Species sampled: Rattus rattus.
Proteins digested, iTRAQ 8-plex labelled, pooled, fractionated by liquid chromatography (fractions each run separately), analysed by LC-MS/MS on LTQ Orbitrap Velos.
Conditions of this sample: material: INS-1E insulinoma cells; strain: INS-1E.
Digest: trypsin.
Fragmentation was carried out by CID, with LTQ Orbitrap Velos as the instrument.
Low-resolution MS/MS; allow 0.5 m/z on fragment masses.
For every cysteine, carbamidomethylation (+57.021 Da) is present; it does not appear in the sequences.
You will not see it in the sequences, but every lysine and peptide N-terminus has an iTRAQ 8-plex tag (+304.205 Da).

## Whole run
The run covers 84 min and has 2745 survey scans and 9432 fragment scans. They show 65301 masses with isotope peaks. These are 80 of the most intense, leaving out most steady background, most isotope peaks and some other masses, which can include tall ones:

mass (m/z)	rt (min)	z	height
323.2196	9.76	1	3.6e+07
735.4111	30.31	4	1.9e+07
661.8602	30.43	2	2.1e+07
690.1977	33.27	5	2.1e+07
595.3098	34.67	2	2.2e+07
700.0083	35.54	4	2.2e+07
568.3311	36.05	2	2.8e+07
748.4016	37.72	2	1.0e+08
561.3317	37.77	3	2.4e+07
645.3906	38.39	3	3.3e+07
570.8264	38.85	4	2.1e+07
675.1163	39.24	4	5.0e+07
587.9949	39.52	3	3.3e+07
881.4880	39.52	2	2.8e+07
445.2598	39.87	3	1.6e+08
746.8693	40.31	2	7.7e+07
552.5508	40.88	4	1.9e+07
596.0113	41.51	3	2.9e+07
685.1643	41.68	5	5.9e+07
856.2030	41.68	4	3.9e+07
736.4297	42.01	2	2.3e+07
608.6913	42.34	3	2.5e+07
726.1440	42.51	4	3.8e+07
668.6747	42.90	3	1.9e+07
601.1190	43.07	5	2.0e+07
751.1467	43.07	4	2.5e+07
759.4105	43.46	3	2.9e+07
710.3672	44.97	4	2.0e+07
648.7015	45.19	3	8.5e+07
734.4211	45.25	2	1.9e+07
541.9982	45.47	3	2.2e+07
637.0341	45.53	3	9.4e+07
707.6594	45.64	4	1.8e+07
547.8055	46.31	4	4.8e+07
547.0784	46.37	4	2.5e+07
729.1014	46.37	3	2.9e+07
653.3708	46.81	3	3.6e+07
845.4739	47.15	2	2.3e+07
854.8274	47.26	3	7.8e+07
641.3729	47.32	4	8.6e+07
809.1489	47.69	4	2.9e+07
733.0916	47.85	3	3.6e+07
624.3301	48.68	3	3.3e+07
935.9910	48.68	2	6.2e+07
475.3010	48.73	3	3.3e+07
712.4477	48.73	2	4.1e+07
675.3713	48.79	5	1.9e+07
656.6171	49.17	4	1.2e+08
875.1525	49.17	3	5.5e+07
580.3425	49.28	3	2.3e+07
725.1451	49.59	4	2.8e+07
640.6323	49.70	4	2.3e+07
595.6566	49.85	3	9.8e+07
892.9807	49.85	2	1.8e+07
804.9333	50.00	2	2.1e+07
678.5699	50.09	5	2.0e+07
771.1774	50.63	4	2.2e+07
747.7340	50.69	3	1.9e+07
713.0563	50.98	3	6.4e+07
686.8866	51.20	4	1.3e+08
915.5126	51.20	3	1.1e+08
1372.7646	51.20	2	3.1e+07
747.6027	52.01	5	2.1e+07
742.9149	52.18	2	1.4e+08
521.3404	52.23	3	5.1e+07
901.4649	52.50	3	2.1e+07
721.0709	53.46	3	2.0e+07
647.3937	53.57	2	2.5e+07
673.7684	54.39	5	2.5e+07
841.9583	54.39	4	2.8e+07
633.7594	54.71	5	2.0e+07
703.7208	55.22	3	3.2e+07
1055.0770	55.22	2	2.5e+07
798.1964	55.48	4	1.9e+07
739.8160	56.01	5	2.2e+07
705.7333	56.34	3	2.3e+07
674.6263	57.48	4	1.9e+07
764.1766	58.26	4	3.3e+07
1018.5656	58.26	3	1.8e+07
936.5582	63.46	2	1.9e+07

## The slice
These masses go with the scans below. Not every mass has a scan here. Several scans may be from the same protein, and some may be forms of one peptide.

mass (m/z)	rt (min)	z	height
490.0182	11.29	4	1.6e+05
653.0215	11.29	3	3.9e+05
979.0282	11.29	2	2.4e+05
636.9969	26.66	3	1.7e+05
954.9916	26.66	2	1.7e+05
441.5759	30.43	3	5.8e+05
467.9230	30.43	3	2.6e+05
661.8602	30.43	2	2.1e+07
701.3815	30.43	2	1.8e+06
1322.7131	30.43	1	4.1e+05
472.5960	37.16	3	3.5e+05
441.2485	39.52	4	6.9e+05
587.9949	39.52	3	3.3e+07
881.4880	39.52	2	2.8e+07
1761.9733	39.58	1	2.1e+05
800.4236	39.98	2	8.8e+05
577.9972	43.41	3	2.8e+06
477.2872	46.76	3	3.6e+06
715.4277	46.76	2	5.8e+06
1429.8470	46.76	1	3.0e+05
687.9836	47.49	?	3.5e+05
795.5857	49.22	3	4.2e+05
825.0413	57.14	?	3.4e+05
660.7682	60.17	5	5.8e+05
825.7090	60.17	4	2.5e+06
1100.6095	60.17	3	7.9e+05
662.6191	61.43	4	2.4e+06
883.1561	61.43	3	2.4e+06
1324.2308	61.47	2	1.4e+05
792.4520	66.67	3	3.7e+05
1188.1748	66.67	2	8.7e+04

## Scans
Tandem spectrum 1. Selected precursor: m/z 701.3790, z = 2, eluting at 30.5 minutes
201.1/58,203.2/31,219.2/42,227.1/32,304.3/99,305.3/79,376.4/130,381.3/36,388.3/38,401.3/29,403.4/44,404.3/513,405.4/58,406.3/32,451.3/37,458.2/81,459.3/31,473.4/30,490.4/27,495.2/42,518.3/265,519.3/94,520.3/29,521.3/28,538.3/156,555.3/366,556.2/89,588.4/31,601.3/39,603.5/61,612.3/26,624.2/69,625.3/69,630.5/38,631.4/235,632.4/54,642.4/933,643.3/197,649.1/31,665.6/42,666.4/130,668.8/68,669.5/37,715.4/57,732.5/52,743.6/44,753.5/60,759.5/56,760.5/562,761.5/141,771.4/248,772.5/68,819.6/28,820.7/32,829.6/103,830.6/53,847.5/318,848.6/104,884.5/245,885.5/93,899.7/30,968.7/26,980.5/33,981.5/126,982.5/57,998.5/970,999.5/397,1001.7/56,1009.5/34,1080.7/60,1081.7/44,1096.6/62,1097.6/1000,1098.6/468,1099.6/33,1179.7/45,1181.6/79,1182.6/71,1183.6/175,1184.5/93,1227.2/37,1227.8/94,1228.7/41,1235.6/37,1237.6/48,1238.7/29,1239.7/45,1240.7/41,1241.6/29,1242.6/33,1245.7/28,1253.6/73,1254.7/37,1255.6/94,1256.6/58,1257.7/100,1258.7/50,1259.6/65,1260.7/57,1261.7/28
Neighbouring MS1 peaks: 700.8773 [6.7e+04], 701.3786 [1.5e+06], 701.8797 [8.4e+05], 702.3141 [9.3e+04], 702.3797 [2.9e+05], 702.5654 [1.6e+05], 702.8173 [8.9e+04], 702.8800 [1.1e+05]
Peptide: VNLESPGPER
ID confidence: 0.99
Source protein: Neurosecretory protein VGF (Vgf, P20156, Rattus norvegicus)
Peak annotations: 304.3 is y2 | 401.3 is y3 | 458.2 is y4 | 555.3 is y5 | 642.4 is y6 | 771.4 is y7 | 884.5 is y8 | 998.5 is y9 | 404.3 is b1 | 518.3 is b2 | 631.4 is b3 | 760.5 is b4 | 847.5 is b5 | 1001.7 is b7 | 1227.8 is b9 | 538.3 is y5-17 | 980.5 is y9-18 | 981.5 is y9-17 | 829.6 is b5-18 | 1080.7 is b8-18 | 376.4 is a1 | 490.4 is a2 | 603.5 is a3 | 732.5 is a4 | 405.4 is b1 isotope | 459.3 is y4 isotope | 519.3 is b2 isotope | 556.2 is y5 isotope | 632.4 is b3 isotope | 643.3 is y6 isotope | 761.5 is b4 isotope | 772.5 is y7 isotope | 848.6 is b5 isotope | 885.5 is y8 isotope | 982.5 is y9-17 isotope | 999.5 is y9 isotope | 1228.7 is b9 isotope

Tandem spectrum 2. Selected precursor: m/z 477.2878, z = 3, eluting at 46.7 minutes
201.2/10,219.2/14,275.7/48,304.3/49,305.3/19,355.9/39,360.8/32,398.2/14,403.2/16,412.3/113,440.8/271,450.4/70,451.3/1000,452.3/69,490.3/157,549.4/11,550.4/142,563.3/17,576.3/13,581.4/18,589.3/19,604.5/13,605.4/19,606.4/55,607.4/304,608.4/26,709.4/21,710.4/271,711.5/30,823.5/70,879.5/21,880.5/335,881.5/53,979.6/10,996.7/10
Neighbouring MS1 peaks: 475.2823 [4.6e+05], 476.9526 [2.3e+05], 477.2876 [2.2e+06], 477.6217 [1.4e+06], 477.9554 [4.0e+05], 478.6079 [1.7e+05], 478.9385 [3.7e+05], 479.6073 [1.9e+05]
Peptide: FEELGVK
ID confidence: 0.99
Source protein: Lactoylglutathione lyase (Glo1, Q6P7Q4, Rattus norvegicus)
Peak annotations: 451.3 is y1 | 550.4 is y2 | 275.7 is y2^2+ | 607.4 is y3 | 304.3 is y3^2+ | 360.8 is y4^2+ | 452.3 is b1 | 581.4 is b2 | 710.4 is b3 | 355.9 is b3^2+ | 823.5 is b4 | 412.3 is b4^2+ | 880.5 is b5 | 440.8 is b5^2+ | 979.6 is b6 | 608.4 is y3 isotope | 711.5 is b3 isotope | 881.5 is b5 isotope

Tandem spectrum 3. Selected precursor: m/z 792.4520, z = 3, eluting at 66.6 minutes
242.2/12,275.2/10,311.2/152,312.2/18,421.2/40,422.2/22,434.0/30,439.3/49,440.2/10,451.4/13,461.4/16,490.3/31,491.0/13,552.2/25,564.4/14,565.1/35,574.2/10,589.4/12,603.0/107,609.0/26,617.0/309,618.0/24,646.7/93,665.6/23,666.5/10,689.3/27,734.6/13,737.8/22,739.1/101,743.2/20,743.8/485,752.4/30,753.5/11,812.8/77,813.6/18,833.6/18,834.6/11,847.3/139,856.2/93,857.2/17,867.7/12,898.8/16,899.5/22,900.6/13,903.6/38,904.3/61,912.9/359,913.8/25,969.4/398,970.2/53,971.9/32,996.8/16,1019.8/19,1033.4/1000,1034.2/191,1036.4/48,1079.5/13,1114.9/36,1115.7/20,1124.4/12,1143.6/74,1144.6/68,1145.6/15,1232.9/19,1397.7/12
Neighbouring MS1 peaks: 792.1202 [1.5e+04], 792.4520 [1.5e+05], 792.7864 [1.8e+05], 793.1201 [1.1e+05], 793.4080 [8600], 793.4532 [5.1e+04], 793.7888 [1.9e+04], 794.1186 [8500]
Peptide: EKLGPVPFFSLLQYE
ID confidence: 0.99
Source protein: Adenine phosphoribosyltransferase (Aprt, P36972, Rattus norvegicus)
Peak annotations: 311.2 is y2 | 439.3 is y3 | 552.2 is y4 | 752.4 is y6 | 899.5 is y7 | 1143.6 is y9 | 971.9 is y14^2+ | 617.0 is b6^2+ | 739.1 is b8^2+ | 812.8 is b9^2+ | 856.2 is b10^2+ | 912.9 is b11^2+ | 969.4 is b12^2+ | 1033.4 is b13^2+ | 1114.9 is b14^2+ | 421.2 is y3-18 | 847.3 is b10-18^2+ | 903.6 is b11-18^2+ | 440.2 is y3 isotope | 753.5 is y6 isotope | 900.6 is y7 isotope | 1144.6 is y9 isotope

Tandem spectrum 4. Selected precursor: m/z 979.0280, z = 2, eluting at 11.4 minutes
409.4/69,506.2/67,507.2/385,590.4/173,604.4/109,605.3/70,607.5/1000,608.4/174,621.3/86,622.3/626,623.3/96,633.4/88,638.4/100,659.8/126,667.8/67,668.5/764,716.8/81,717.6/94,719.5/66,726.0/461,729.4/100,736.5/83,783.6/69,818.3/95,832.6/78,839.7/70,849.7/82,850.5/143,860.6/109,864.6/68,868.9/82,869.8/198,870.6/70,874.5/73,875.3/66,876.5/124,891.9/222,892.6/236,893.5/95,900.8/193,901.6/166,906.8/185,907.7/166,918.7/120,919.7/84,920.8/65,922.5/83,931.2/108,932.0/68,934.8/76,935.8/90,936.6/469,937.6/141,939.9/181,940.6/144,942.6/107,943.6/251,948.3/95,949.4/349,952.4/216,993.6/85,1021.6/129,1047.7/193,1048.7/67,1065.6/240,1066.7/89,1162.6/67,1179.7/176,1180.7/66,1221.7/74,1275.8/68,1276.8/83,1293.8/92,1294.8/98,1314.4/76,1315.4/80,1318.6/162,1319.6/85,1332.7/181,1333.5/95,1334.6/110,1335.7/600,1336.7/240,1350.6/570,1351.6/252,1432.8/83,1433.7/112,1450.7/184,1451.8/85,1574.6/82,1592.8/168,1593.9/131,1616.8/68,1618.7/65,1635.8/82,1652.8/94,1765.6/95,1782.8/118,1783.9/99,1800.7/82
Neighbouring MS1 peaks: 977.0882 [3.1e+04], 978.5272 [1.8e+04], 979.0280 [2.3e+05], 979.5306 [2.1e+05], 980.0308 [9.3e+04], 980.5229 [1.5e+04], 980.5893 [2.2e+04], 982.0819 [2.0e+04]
Peptide: SDDNRESLEKR
ID confidence: 0.99
Source protein: UMP-CMP kinase (Cmpk1, Q4KM73, Rattus norvegicus)
Peak annotations: 607.5 is y2 | 736.5 is y3 | 849.7 is y4 | 936.6 is y5 | 1065.6 is y6 | 1335.7 is y8 | 668.5 is y8^2+ | 1450.7 is y9 | 726.0 is y9^2+ | 783.6 is y10^2+ | 507.2 is b2 | 622.3 is b3 | 1021.6 is b6 | 1350.6 is b9 | 1782.8 is b10 | 590.4 is y2-17 | 832.6 is y4-17 | 1432.8 is y9-18 | 1433.7 is y9-17 | 604.4 is b3-18 | 874.5 is b5-18 | 1332.7 is b9-18 | 864.6 is a5 | 608.4 is y2 isotope | 623.3 is b3 isotope | 937.6 is y5 isotope | 1066.7 is y6 isotope | 1333.5 is b9-18 isotope | 1336.7 is y8 isotope | 1351.6 is b9 isotope | 1451.8 is y9 isotope | 1783.9 is b10 isotope

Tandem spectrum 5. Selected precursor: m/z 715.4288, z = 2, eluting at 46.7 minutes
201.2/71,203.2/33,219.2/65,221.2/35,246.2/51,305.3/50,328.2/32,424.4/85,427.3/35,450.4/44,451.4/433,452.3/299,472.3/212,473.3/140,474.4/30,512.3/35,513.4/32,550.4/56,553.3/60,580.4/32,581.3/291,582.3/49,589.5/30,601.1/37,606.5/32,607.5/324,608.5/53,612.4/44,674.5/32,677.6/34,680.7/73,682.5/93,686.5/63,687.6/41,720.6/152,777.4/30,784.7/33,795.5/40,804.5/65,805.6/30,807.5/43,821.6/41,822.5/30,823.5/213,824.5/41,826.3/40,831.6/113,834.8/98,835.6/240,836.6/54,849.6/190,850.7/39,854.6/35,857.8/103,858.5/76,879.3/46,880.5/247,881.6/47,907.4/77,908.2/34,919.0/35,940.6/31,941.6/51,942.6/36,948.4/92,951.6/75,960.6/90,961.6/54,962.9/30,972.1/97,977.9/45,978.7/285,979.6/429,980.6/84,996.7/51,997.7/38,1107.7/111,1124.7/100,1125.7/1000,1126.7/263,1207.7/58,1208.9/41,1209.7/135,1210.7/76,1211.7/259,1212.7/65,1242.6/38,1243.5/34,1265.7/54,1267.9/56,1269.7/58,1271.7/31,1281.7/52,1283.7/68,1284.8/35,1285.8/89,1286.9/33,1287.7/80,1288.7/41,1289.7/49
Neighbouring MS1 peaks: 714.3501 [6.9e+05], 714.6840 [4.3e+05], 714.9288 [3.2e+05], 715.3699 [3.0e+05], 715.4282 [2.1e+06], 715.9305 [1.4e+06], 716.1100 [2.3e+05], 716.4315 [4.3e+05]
The same neutral mass as scan 2, in a different charge state and at about the same time. Recurring here: scan 2's b1, b2, b4, b5, b6, y1, y2 and y3.
Peptide: FEELGVK
ID confidence: 0.99
Source protein: Lactoylglutathione lyase (Glo1, Q6P7Q4, Rattus norvegicus)
Peak annotations: 451.4 is y1 | 550.4 is y2 | 607.5 is y3 | 720.6 is y4 | 849.6 is y5 | 978.7 is y6 | 452.3 is b1 | 581.3 is b2 | 823.5 is b4 | 880.5 is b5 | 979.6 is b6 | 831.6 is y5-18 | 960.6 is y6-18 | 424.4 is a1 | 553.3 is a2 | 682.5 is a3 | 795.5 is a4 | 951.6 is a6 | 582.3 is b2 isotope | 608.5 is y3 isotope | 824.5 is b4 isotope | 850.7 is y5 isotope | 881.6 is b5 isotope | 980.6 is b6 isotope

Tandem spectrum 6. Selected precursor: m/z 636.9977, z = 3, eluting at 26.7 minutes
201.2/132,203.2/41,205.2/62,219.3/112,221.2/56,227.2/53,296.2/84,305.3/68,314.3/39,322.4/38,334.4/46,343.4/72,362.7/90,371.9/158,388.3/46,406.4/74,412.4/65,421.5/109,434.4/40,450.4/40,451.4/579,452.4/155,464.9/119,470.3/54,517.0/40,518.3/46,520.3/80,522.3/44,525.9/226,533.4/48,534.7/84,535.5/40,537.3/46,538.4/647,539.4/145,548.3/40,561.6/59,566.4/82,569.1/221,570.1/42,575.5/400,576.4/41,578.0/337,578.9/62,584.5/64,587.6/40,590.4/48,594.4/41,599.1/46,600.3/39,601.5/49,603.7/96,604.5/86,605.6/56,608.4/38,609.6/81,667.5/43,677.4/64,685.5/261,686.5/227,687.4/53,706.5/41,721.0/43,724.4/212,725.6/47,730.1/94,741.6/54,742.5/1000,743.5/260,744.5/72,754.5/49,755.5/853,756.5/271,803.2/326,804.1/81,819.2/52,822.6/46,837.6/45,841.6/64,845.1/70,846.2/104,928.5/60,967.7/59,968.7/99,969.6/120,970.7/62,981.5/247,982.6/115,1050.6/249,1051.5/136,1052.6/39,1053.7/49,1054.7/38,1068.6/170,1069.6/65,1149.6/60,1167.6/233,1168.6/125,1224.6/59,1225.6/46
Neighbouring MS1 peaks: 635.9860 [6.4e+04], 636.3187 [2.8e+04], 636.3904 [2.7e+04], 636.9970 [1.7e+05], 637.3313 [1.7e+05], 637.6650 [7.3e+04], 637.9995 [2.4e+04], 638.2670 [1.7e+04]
Peptide: TYGEPESVGM(ox)SK
ID confidence: 0.99
Source protein: Emerin (Emd, Q63190, Rattus norvegicus)
Peak annotations: 451.4 is y1 | 538.4 is y2 | 685.5 is y3 | 742.5 is y4 | 371.9 is y4^2+ | 841.6 is y5 | 421.5 is y5^2+ | 928.5 is y6 | 464.9 is y6^2+ | 578.0 is y8^2+ | 406.4 is b1 | 755.5 is b4 | 981.5 is b6 | 1068.6 is b7 | 534.7 is b7^2+ | 1167.6 is b8 | 1224.6 is b9 | 730.1 is b11^2+ | 434.4 is y1-17 | 724.4 is y4-18 | 569.1 is y8-18^2+ | 608.4 is b3-18 | 1050.6 is b7-18 | 525.9 is b7-18^2+ | 575.5 is b8-18^2+ | 452.4 is y1 isotope | 539.4 is y2 isotope | 725.6 is y4-18 isotope | 743.5 is y4 isotope | 756.5 is b4 isotope | 982.6 is b6 isotope | 1051.5 is b7-18 isotope | 1069.6 is b7 isotope | 1168.6 is b8 isotope | 1225.6 is b9 isotope

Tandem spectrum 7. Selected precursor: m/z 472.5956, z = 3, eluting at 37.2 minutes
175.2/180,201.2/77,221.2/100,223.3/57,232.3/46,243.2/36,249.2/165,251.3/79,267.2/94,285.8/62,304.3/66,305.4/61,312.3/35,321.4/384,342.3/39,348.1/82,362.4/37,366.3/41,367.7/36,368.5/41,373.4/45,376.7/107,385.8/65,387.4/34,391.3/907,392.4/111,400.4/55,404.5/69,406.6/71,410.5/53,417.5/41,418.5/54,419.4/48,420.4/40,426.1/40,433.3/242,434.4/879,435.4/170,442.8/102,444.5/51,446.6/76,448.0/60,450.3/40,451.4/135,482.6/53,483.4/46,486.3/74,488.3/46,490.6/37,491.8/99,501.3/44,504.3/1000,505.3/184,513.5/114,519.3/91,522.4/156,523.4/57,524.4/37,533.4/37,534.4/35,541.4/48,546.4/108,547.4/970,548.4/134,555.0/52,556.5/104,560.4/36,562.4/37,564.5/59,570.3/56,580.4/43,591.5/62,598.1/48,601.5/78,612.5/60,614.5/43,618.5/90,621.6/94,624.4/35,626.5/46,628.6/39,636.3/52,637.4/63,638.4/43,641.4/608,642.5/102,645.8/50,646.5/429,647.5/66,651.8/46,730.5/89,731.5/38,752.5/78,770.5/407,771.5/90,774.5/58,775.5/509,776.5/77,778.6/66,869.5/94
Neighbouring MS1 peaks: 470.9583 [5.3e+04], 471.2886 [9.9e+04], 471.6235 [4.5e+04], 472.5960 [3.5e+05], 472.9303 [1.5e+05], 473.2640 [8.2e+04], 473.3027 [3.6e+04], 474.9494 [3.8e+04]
Peptide: EIVEHLSER
ID confidence: 0.99
Source protein: UDP-glucuronosyltransferase 1A6 (Ugt1a6, P08430, Rattus norvegicus)
Peak annotations: 175.2 is y1 | 391.3 is y3 | 504.3 is y4 | 641.4 is y5 | 321.4 is y5^2+ | 770.5 is y6 | 869.5 is y7 | 491.8 is y8^2+ | 434.4 is b1 | 547.4 is b2 | 646.5 is b3 | 775.5 is b4 | 513.5 is b6^2+ | 621.6 is b8^2+ | 376.7 is y6-18^2+ | 519.3 is a2 | 618.5 is a3 | 392.4 is y3 isotope | 505.3 is y4 isotope | 548.4 is b2 isotope | 642.5 is y5 isotope | 647.5 is b3 isotope | 771.5 is y6 isotope | 776.5 is b4 isotope

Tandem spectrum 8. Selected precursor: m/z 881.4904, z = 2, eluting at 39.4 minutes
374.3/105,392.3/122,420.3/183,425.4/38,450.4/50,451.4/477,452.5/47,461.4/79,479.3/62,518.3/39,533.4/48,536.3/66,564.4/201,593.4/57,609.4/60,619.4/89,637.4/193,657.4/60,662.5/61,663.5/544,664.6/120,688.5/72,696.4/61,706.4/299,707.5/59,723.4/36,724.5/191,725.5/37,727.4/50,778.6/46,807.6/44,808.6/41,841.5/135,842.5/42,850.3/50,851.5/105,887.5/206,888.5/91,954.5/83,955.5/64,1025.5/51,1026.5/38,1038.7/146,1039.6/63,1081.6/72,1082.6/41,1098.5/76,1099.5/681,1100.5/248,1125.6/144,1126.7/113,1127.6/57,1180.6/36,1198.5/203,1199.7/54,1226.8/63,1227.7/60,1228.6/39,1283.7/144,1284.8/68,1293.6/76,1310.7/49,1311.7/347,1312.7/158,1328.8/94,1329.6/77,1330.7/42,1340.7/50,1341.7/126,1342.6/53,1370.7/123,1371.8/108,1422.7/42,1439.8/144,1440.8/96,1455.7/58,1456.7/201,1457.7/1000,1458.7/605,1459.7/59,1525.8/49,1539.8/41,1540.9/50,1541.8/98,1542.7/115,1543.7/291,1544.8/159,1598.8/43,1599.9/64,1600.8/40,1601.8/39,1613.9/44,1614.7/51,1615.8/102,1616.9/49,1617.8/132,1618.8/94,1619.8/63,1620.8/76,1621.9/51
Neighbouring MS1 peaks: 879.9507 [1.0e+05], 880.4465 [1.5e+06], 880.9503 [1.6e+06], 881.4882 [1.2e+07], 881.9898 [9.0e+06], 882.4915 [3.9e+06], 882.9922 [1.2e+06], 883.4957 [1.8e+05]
Peptide: SSGTSYPDVLK
ID confidence: 0.99
Source protein: Serine protease 1 (PRSS1, P00760, Bos taurus), a common contaminant
Peak annotations: 564.4 is y2 | 663.5 is y3 | 778.6 is y4 | 1038.7 is y6 | 1125.6 is y7 | 1226.8 is y8 | 1283.7 is y9 | 1370.7 is y10 | 392.3 is b1 | 479.3 is b2 | 536.3 is b3 | 637.4 is b4 | 724.5 is b5 | 887.5 is b6 | 1099.5 is b8 | 1198.5 is b9 | 1311.7 is b10 | 461.4 is b2-18 | 518.3 is b3-18 | 619.4 is b4-18 | 706.4 is b5-18 | 1081.6 is b8-18 | 1180.6 is b9-18 | 1293.6 is b10-18 | 609.4 is a4 | 696.4 is a5 | 451.4 is y1 or a2 | 664.6 is y3 isotope | 707.5 is b5-18 isotope | 725.5 is b5 isotope | 888.5 is b6 isotope | 1039.6 is y6 isotope | 1082.6 is b8-18 isotope | 1100.5 is b8 isotope | 1126.7 is y7 isotope | 1199.7 is b9 isotope | 1227.7 is y8 isotope | 1284.8 is y9 isotope | 1312.7 is b10 isotope | 1371.8 is y10 isotope

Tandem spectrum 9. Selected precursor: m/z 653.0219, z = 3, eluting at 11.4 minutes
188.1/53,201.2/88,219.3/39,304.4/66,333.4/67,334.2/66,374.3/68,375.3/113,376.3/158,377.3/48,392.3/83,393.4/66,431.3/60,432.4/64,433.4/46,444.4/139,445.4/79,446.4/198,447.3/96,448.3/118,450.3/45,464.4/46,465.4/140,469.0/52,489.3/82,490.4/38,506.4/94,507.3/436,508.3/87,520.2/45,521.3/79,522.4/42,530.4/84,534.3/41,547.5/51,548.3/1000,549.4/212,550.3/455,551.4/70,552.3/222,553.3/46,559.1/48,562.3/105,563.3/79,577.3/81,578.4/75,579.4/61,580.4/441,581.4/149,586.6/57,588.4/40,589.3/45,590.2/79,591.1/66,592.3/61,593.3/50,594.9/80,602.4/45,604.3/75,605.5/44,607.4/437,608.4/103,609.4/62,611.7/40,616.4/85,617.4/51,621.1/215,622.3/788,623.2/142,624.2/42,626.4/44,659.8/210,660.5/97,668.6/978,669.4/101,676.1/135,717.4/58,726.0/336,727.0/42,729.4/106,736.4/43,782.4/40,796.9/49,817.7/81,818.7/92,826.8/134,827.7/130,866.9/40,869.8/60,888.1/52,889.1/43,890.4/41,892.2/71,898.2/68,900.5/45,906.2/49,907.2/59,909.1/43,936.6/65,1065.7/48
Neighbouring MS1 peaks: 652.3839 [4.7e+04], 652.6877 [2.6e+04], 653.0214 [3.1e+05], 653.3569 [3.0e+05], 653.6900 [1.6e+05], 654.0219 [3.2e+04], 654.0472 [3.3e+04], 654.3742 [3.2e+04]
The same neutral mass as scan 4, in a different charge state and at about the same time. Shared peaks include that scan's b2, b3, y2, y5, y6, y8^2+ and y9^2+.
Peptide: SDDNRESLEKR
ID confidence: 0.99
Source protein: UMP-CMP kinase (Cmpk1, Q4KM73, Rattus norvegicus)
Peak annotations: 607.4 is y2 | 936.6 is y5 | 469.0 is y5^2+ | 1065.7 is y6 | 668.6 is y8^2+ | 726.0 is y9^2+ | 392.3 is b1 | 507.3 is b2 | 622.3 is b3 | 676.1 is b9^2+ | 489.3 is b2-18 | 604.3 is b3-18 | 508.3 is b2 isotope | 608.4 is y2 isotope | 623.2 is b3 isotope

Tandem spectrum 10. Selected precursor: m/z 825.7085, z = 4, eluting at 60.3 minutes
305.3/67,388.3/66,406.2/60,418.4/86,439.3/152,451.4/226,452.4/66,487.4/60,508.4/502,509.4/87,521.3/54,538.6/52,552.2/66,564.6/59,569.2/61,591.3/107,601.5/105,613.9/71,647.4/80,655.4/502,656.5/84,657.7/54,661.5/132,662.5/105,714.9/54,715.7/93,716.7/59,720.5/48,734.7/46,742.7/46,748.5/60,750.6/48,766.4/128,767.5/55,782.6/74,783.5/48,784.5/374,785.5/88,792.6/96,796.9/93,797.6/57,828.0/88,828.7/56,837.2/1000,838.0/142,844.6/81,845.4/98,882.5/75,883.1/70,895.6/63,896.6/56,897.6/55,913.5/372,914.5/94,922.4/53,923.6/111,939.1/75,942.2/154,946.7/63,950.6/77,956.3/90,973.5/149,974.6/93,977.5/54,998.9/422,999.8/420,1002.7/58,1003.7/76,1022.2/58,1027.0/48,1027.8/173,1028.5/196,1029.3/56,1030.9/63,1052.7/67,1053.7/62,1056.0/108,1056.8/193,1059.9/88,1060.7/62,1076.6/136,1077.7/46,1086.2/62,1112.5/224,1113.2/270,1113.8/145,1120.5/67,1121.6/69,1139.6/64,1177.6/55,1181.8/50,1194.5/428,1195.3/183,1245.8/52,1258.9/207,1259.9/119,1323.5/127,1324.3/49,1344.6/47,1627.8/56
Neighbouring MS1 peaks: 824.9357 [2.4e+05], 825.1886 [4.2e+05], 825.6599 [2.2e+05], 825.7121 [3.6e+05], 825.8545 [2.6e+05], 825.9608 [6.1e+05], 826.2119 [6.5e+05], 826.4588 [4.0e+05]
Peptide: IQTYLESTKPIIDLYEEM(ox)GK
ID confidence: 0.99
Source protein: UMP-CMP kinase (Cmpk1, Q4KM73, Rattus norvegicus)
Peak annotations: 451.4 is y1 | 508.4 is y2 | 655.4 is y3 | 784.5 is y4 | 913.5 is y5 | 1076.6 is y6 | 1627.8 is y11 | 1245.8 is y16^2+ | 418.4 is b1 | 647.4 is b3 | 923.6 is b5 | 1052.7 is b6 | 1139.6 is b7 | 837.2 is b9^2+ | 942.2 is b11^2+ | 998.9 is b12^2+ | 1056.0 is b13^2+ | 1112.5 is b14^2+ | 1194.5 is b15^2+ | 1258.9 is b16^2+ | 1323.5 is b17^2+ | 792.6 is b4-18 | 1121.6 is b7-18 | 766.4 is y10^2+ or y4-18 | 452.4 is y1 isotope | 509.4 is y2 isotope | 656.5 is y3 isotope | 785.5 is y4 isotope | 914.5 is y5 isotope | 1077.7 is y6 isotope

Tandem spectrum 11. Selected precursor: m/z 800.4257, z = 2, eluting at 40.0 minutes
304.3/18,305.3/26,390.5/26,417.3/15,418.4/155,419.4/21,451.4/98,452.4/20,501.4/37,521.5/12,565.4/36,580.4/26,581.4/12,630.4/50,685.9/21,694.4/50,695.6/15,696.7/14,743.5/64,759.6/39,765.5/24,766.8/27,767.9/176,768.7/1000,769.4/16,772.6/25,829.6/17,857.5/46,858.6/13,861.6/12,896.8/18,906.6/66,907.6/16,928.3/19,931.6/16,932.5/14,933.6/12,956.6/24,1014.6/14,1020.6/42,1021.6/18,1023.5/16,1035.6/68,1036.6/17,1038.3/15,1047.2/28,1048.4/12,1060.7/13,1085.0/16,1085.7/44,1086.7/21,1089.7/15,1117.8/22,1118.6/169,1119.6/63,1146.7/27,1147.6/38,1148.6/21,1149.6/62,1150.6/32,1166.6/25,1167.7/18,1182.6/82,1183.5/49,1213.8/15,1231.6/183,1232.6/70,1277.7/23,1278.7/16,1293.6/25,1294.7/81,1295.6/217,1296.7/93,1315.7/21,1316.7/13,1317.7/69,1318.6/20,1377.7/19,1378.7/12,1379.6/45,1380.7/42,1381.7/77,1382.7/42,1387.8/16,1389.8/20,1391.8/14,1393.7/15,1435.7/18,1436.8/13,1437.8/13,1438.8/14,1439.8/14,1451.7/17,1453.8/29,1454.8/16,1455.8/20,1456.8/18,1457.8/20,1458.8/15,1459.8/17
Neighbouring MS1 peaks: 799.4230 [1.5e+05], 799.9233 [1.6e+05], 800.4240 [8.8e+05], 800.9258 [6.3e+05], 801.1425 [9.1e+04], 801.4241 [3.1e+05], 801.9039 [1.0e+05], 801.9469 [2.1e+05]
Peptide: IM(ox)EYYEK
ID confidence: 0.90
Source protein: V-type proton ATPase subunit E 1 (Atp6v1e1, Q6PCU2, Rattus norvegicus)
Peak annotations: 451.4 is y1 | 580.4 is y2 | 743.5 is y3 | 906.6 is y4 | 1035.6 is y5 | 1182.6 is y6 | 418.4 is b1 | 565.4 is b2 | 694.4 is b3 | 857.5 is b4 | 1020.6 is b5 | 1149.6 is b6 | 390.5 is a1 | 419.4 is b1 isotope | 452.4 is y1 isotope | 581.4 is y2 isotope | 695.6 is b3 isotope | 858.6 is b4 isotope | 907.6 is y4 isotope | 1021.6 is b5 isotope | 1036.6 is y5 isotope | 1150.6 is b6 isotope | 1183.5 is y6 isotope

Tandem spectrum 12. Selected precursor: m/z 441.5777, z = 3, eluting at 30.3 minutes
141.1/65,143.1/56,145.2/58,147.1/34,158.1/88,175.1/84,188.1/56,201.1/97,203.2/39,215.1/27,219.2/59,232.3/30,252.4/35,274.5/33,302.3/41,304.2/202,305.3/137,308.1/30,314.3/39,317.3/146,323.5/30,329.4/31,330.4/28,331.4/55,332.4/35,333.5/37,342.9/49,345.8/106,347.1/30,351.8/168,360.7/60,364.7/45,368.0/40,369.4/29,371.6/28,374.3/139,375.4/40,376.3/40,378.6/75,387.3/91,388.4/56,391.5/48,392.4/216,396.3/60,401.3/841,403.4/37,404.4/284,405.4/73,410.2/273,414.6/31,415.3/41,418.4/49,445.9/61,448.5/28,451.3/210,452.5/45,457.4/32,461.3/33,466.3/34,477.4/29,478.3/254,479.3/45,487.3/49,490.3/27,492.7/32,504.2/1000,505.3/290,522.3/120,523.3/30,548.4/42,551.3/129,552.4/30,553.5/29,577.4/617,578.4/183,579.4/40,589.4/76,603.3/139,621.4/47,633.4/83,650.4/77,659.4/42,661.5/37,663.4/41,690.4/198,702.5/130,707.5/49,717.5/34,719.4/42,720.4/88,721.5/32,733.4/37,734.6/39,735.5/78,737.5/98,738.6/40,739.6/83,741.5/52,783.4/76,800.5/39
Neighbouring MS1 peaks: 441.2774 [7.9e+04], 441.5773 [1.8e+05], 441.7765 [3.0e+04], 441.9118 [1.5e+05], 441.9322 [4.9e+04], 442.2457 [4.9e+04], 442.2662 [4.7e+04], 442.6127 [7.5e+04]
Peptide: SLQSVAEER
ID confidence: 0.99
Source protein: Large ribosomal subunit protein eL15 (Rpl15, P61314, Rattus norvegicus)
Peak annotations: 175.1 is y1 | 304.2 is y2 | 504.2 is y4 | 603.3 is y5 | 690.4 is y6 | 345.8 is y6^2+ | 392.4 is b1 | 633.4 is b3 | 720.4 is b4 | 158.1 is y1-17 | 415.3 is y3-18 | 702.5 is b4-18 | 351.8 is b4-18^2+ | 721.5 is b4 isotope

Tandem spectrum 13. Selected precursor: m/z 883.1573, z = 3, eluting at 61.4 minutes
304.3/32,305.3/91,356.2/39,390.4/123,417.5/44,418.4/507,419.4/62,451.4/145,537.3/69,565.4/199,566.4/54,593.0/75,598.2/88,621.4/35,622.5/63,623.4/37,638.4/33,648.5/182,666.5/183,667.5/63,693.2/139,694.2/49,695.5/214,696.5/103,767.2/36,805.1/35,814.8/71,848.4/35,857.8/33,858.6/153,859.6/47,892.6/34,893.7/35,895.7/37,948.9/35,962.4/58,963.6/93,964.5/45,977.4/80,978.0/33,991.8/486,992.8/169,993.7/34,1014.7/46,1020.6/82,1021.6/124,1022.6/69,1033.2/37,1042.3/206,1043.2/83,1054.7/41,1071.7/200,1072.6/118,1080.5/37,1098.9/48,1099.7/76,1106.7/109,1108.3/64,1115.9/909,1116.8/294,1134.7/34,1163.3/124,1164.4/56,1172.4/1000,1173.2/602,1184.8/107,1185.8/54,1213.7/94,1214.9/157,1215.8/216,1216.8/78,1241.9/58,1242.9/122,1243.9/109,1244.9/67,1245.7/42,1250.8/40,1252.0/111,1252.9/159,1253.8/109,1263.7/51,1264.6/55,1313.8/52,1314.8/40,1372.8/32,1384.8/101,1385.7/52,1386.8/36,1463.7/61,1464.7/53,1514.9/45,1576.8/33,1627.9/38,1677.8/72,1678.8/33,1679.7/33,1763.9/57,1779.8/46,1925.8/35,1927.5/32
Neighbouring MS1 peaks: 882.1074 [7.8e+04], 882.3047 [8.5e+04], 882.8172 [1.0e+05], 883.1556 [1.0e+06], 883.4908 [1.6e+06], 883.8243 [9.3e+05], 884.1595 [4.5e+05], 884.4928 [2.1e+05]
Peptide: IFTPEELEAEIGRYPFK
ID confidence: 0.99
Source protein: Heat shock 70 kDa protein 13 (Hspa13, O35162, Rattus norvegicus)
Peak annotations: 451.4 is y1 | 695.5 is y3 | 858.6 is y4 | 1014.7 is y5 | 1071.7 is y6 | 1184.8 is y7 | 593.0 is y7^2+ | 1313.8 is y8 | 1384.8 is y9 | 693.2 is y9^2+ | 991.8 is y14^2+ | 1042.3 is y15^2+ | 1115.9 is y16^2+ | 418.4 is b1 | 565.4 is b2 | 666.5 is b3 | 892.6 is b5 | 1021.6 is b6 | 1134.7 is b7 | 1263.7 is b8 | 1463.7 is b10 | 1576.8 is b11 | 895.7 is b13^2+ | 977.4 is b14^2+ | 1054.7 is y6-17 | 390.4 is a1 | 638.4 is a3 | 648.5 is b3-18 or y8-18^2+ | 1106.7 is y16-18^2+ or a7 | 419.4 is b1 isotope | 566.4 is b2 isotope | 667.5 is b3 isotope | 696.5 is y3 isotope | 859.6 is y4 isotope | 1022.6 is b6 isotope | 1072.6 is y6 isotope | 1185.8 is y7 isotope | 1314.8 is y8 isotope | 1385.7 is y9 isotope | 1464.7 is b10 isotope

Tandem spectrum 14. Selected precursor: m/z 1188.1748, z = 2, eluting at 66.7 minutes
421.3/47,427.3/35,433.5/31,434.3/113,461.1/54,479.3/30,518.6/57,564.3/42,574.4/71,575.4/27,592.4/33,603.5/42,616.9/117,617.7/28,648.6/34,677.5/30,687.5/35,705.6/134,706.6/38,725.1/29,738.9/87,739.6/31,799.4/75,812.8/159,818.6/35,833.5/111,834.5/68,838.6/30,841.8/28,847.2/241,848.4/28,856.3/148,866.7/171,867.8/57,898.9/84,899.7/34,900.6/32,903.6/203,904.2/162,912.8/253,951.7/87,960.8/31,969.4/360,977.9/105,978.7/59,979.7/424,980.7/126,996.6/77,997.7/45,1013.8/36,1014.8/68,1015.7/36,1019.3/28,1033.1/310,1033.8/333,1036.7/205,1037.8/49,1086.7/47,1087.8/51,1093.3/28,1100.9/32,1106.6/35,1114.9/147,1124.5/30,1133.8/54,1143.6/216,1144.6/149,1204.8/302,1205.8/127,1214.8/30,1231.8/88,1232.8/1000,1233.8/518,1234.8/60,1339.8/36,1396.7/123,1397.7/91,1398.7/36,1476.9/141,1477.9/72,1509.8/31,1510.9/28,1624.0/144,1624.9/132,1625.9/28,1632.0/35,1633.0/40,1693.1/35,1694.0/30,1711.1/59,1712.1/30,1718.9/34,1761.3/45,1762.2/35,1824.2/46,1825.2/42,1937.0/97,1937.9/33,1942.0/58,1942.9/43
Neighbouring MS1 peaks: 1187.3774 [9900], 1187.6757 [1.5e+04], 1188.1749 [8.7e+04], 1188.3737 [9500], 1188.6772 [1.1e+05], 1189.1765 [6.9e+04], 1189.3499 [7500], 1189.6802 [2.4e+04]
The same neutral mass as scan 3, at another charge and at about the same time. Recurring here: scan 3's b8^2+, b10^2+, b11^2+, b12^2+, b13^2+, b14^2+ and y9.
Peptide: EKLGPVPFFSLLQYE
ID confidence: 0.99
Source protein: Adenine phosphoribosyltransferase (Aprt, P36972, Rattus norvegicus)
Peak annotations: 1143.6 is y9 | 1339.8 is y11 | 1396.7 is y12 | 1509.8 is y13 | 434.3 is b1 | 866.7 is b2 | 979.7 is b3 | 1036.7 is b4 | 1133.8 is b5 | 1232.8 is b6 | 1476.9 is b8 | 738.9 is b8^2+ | 1624.0 is b9 | 1711.1 is b10 | 856.3 is b10^2+ | 1824.2 is b11 | 912.8 is b11^2+ | 969.4 is b12^2+ | 1033.1 is b13^2+ | 1114.9 is b14^2+ | 421.3 is y3-18 | 1214.8 is b6-18 | 1693.1 is b10-18 | 838.6 is a2 | 951.7 is a3 | 1204.8 is a6 | 867.8 is b2 isotope | 980.7 is b3 isotope | 1037.8 is b4 isotope | 1144.6 is y9 isotope | 1233.8 is b6 isotope | 1397.7 is y12 isotope | 1477.9 is b8 isotope | 1510.9 is y13 isotope | 1624.9 is b9 isotope | 1712.1 is b10 isotope | 1825.2 is b11 isotope

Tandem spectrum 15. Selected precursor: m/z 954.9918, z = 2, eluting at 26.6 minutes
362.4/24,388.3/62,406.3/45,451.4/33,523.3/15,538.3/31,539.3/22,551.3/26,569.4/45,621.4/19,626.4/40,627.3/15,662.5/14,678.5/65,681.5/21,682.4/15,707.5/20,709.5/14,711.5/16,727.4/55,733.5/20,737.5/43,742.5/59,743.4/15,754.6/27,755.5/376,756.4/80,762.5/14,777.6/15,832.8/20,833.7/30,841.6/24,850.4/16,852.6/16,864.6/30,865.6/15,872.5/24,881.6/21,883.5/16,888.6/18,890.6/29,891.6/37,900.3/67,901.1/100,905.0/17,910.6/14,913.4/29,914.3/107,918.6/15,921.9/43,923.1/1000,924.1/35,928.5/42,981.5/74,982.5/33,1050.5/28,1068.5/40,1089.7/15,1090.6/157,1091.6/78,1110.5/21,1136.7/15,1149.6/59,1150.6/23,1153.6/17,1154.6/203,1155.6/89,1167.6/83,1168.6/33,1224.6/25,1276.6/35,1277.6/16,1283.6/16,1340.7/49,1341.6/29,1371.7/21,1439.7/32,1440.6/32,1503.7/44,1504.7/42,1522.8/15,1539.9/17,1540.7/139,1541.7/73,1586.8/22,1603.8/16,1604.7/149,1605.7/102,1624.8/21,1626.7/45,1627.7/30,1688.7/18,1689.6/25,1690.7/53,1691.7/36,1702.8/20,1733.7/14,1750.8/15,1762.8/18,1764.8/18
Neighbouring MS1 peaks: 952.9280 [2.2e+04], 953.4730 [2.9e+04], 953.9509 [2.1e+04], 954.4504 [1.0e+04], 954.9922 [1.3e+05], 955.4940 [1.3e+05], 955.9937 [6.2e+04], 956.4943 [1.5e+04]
The same neutral mass as scan 6, at another charge and at about the same time. Shared peaks include that scan's b7, b8, b9, y1, y2, y4, y5 and y6.
Peptide: TYGEPESVGM(ox)SK
ID confidence: 0.99
Source protein: Emerin (Emd, Q63190, Rattus norvegicus)
Peak annotations: 451.4 is y1 | 538.3 is y2 | 742.5 is y4 | 841.6 is y5 | 928.5 is y6 | 1154.6 is y8 | 1340.7 is y10 | 406.3 is b1 | 569.4 is b2 | 626.4 is b3 | 755.5 is b4 | 981.5 is b6 | 1068.5 is b7 | 1167.6 is b8 | 1224.6 is b9 | 1371.7 is b10 | 551.3 is b2-18 | 737.5 is b4-18 | 1050.5 is b7-18 | 1149.6 is b8-18 | 727.4 is a4 | 627.3 is b3 isotope | 743.4 is y4 isotope | 756.4 is b4 isotope | 982.5 is b6 isotope | 1150.6 is b8-18 isotope | 1155.6 is y8 isotope | 1168.6 is b8 isotope | 1341.6 is y10 isotope

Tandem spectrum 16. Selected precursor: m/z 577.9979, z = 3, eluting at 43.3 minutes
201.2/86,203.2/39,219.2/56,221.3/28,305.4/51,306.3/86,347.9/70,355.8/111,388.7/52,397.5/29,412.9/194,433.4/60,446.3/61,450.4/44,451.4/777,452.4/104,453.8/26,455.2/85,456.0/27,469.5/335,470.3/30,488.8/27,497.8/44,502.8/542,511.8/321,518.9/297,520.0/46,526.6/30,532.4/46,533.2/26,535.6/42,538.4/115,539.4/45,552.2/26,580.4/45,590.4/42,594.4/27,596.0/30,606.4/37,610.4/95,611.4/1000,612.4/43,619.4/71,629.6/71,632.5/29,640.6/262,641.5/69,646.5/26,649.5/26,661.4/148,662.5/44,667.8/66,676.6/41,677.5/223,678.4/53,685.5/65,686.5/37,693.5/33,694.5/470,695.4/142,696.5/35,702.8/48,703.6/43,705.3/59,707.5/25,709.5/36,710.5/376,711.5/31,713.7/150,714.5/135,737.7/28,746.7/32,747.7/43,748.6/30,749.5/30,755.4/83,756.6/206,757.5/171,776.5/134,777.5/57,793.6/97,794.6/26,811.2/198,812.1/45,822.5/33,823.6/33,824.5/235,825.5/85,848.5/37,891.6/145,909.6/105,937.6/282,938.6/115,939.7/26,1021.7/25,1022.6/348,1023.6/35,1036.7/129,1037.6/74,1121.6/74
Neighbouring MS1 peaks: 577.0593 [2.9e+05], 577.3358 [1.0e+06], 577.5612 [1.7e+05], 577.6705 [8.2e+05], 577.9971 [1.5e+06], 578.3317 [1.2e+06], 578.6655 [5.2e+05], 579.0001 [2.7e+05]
Peptide: QVEYLVNEK picked at isotope +2
ID confidence: 0.70
Alternative assignments: QVEYLVN(deam)EK picked at isotope +1 [0.20]
Source protein: Aspartate aminotransferase, cytoplasmic (Got1, P13221, Rattus norvegicus)
Peak annotations (best match): 451.4 is y1 | 580.4 is y2 | 694.5 is y3 | 793.6 is y4 | 453.8 is y5^2+ | 649.5 is y8^2+ | 532.4 is b2 | 661.4 is b3 | 824.5 is b4 | 412.9 is b4^2+ | 937.6 is b5 | 469.5 is b5^2+ | 1036.7 is b6 | 518.9 is b6^2+ | 677.5 is y3-17 | 776.5 is y4-17 | 640.6 is b8^2+ or y8-18^2+ | 452.4 is y1 isotope | 662.5 is b3 isotope | 678.4 is y3-17 isotope | 695.4 is y3 isotope | 777.5 is y4-17 isotope | 794.6 is y4 isotope | 825.5 is b4 isotope | 938.6 is b5 isotope | 1037.6 is b6 isotope

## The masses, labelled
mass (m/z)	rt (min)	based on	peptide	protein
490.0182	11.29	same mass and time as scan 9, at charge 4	SDDNRESLEKR	Cmpk1
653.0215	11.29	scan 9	SDDNRESLEKR	Cmpk1
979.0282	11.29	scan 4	SDDNRESLEKR	Cmpk1
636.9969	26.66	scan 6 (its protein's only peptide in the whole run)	TYGEPESVGM(ox)SK	Emd (rests on one peptide)
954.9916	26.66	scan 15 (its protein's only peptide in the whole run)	TYGEPESVGM(ox)SK	Emd (rests on one peptide)
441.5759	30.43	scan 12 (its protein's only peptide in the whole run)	SLQSVAEER	Rpl15 (rests on one peptide)
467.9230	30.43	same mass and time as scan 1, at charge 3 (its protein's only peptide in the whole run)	VNLESPGPER	Vgf (rests on one peptide)
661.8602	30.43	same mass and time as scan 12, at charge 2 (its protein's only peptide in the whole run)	SLQSVAEER	Rpl15 (rests on one peptide)
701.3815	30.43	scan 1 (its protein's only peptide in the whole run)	VNLESPGPER	Vgf (rests on one peptide)
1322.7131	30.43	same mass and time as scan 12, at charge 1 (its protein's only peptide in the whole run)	SLQSVAEER	Rpl15 (rests on one peptide)
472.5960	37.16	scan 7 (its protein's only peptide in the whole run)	EIVEHLSER	Ugt1a6 (rests on one peptide)
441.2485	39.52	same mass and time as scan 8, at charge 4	SSGTSYPDVLK	PRSS1 of Bos taurus, a contaminant
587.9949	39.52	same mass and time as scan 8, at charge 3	SSGTSYPDVLK	PRSS1 of Bos taurus, a contaminant
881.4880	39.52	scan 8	SSGTSYPDVLK	PRSS1 of Bos taurus, a contaminant
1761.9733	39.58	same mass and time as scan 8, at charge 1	SSGTSYPDVLK	PRSS1 of Bos taurus, a contaminant
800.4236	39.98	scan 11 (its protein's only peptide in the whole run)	IM(ox)EYYEK	Atp6v1e1 (rests on one peptide)
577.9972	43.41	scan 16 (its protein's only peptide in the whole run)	QVEYLVNEK picked at isotope +2 (uncertain)	Got1 (rests on one peptide)
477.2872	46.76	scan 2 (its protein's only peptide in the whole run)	FEELGVK	Glo1 (rests on one peptide)
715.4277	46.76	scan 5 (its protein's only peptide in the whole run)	FEELGVK	Glo1 (rests on one peptide)
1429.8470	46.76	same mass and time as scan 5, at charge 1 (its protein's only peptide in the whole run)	FEELGVK	Glo1 (rests on one peptide)
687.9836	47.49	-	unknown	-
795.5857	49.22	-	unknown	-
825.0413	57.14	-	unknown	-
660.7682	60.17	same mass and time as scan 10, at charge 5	IQTYLESTKPIIDLYEEM(ox)GK	Cmpk1
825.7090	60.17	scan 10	IQTYLESTKPIIDLYEEM(ox)GK	Cmpk1
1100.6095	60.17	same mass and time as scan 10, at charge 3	IQTYLESTKPIIDLYEEM(ox)GK	Cmpk1
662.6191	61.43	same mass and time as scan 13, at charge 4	IFTPEELEAEIGRYPFK	Hspa13
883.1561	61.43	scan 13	IFTPEELEAEIGRYPFK	Hspa13
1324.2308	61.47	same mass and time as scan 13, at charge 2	IFTPEELEAEIGRYPFK	Hspa13
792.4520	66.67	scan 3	EKLGPVPFFSLLQYE	Aprt
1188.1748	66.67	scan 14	EKLGPVPFFSLLQYE	Aprt

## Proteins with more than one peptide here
- Scans 4, 9 and 10: 2 peptides of UMP-CMP kinase (Cmpk1, Q4KM73, Rattus norvegicus). These scans cover residues 141-171 of its 196 residues.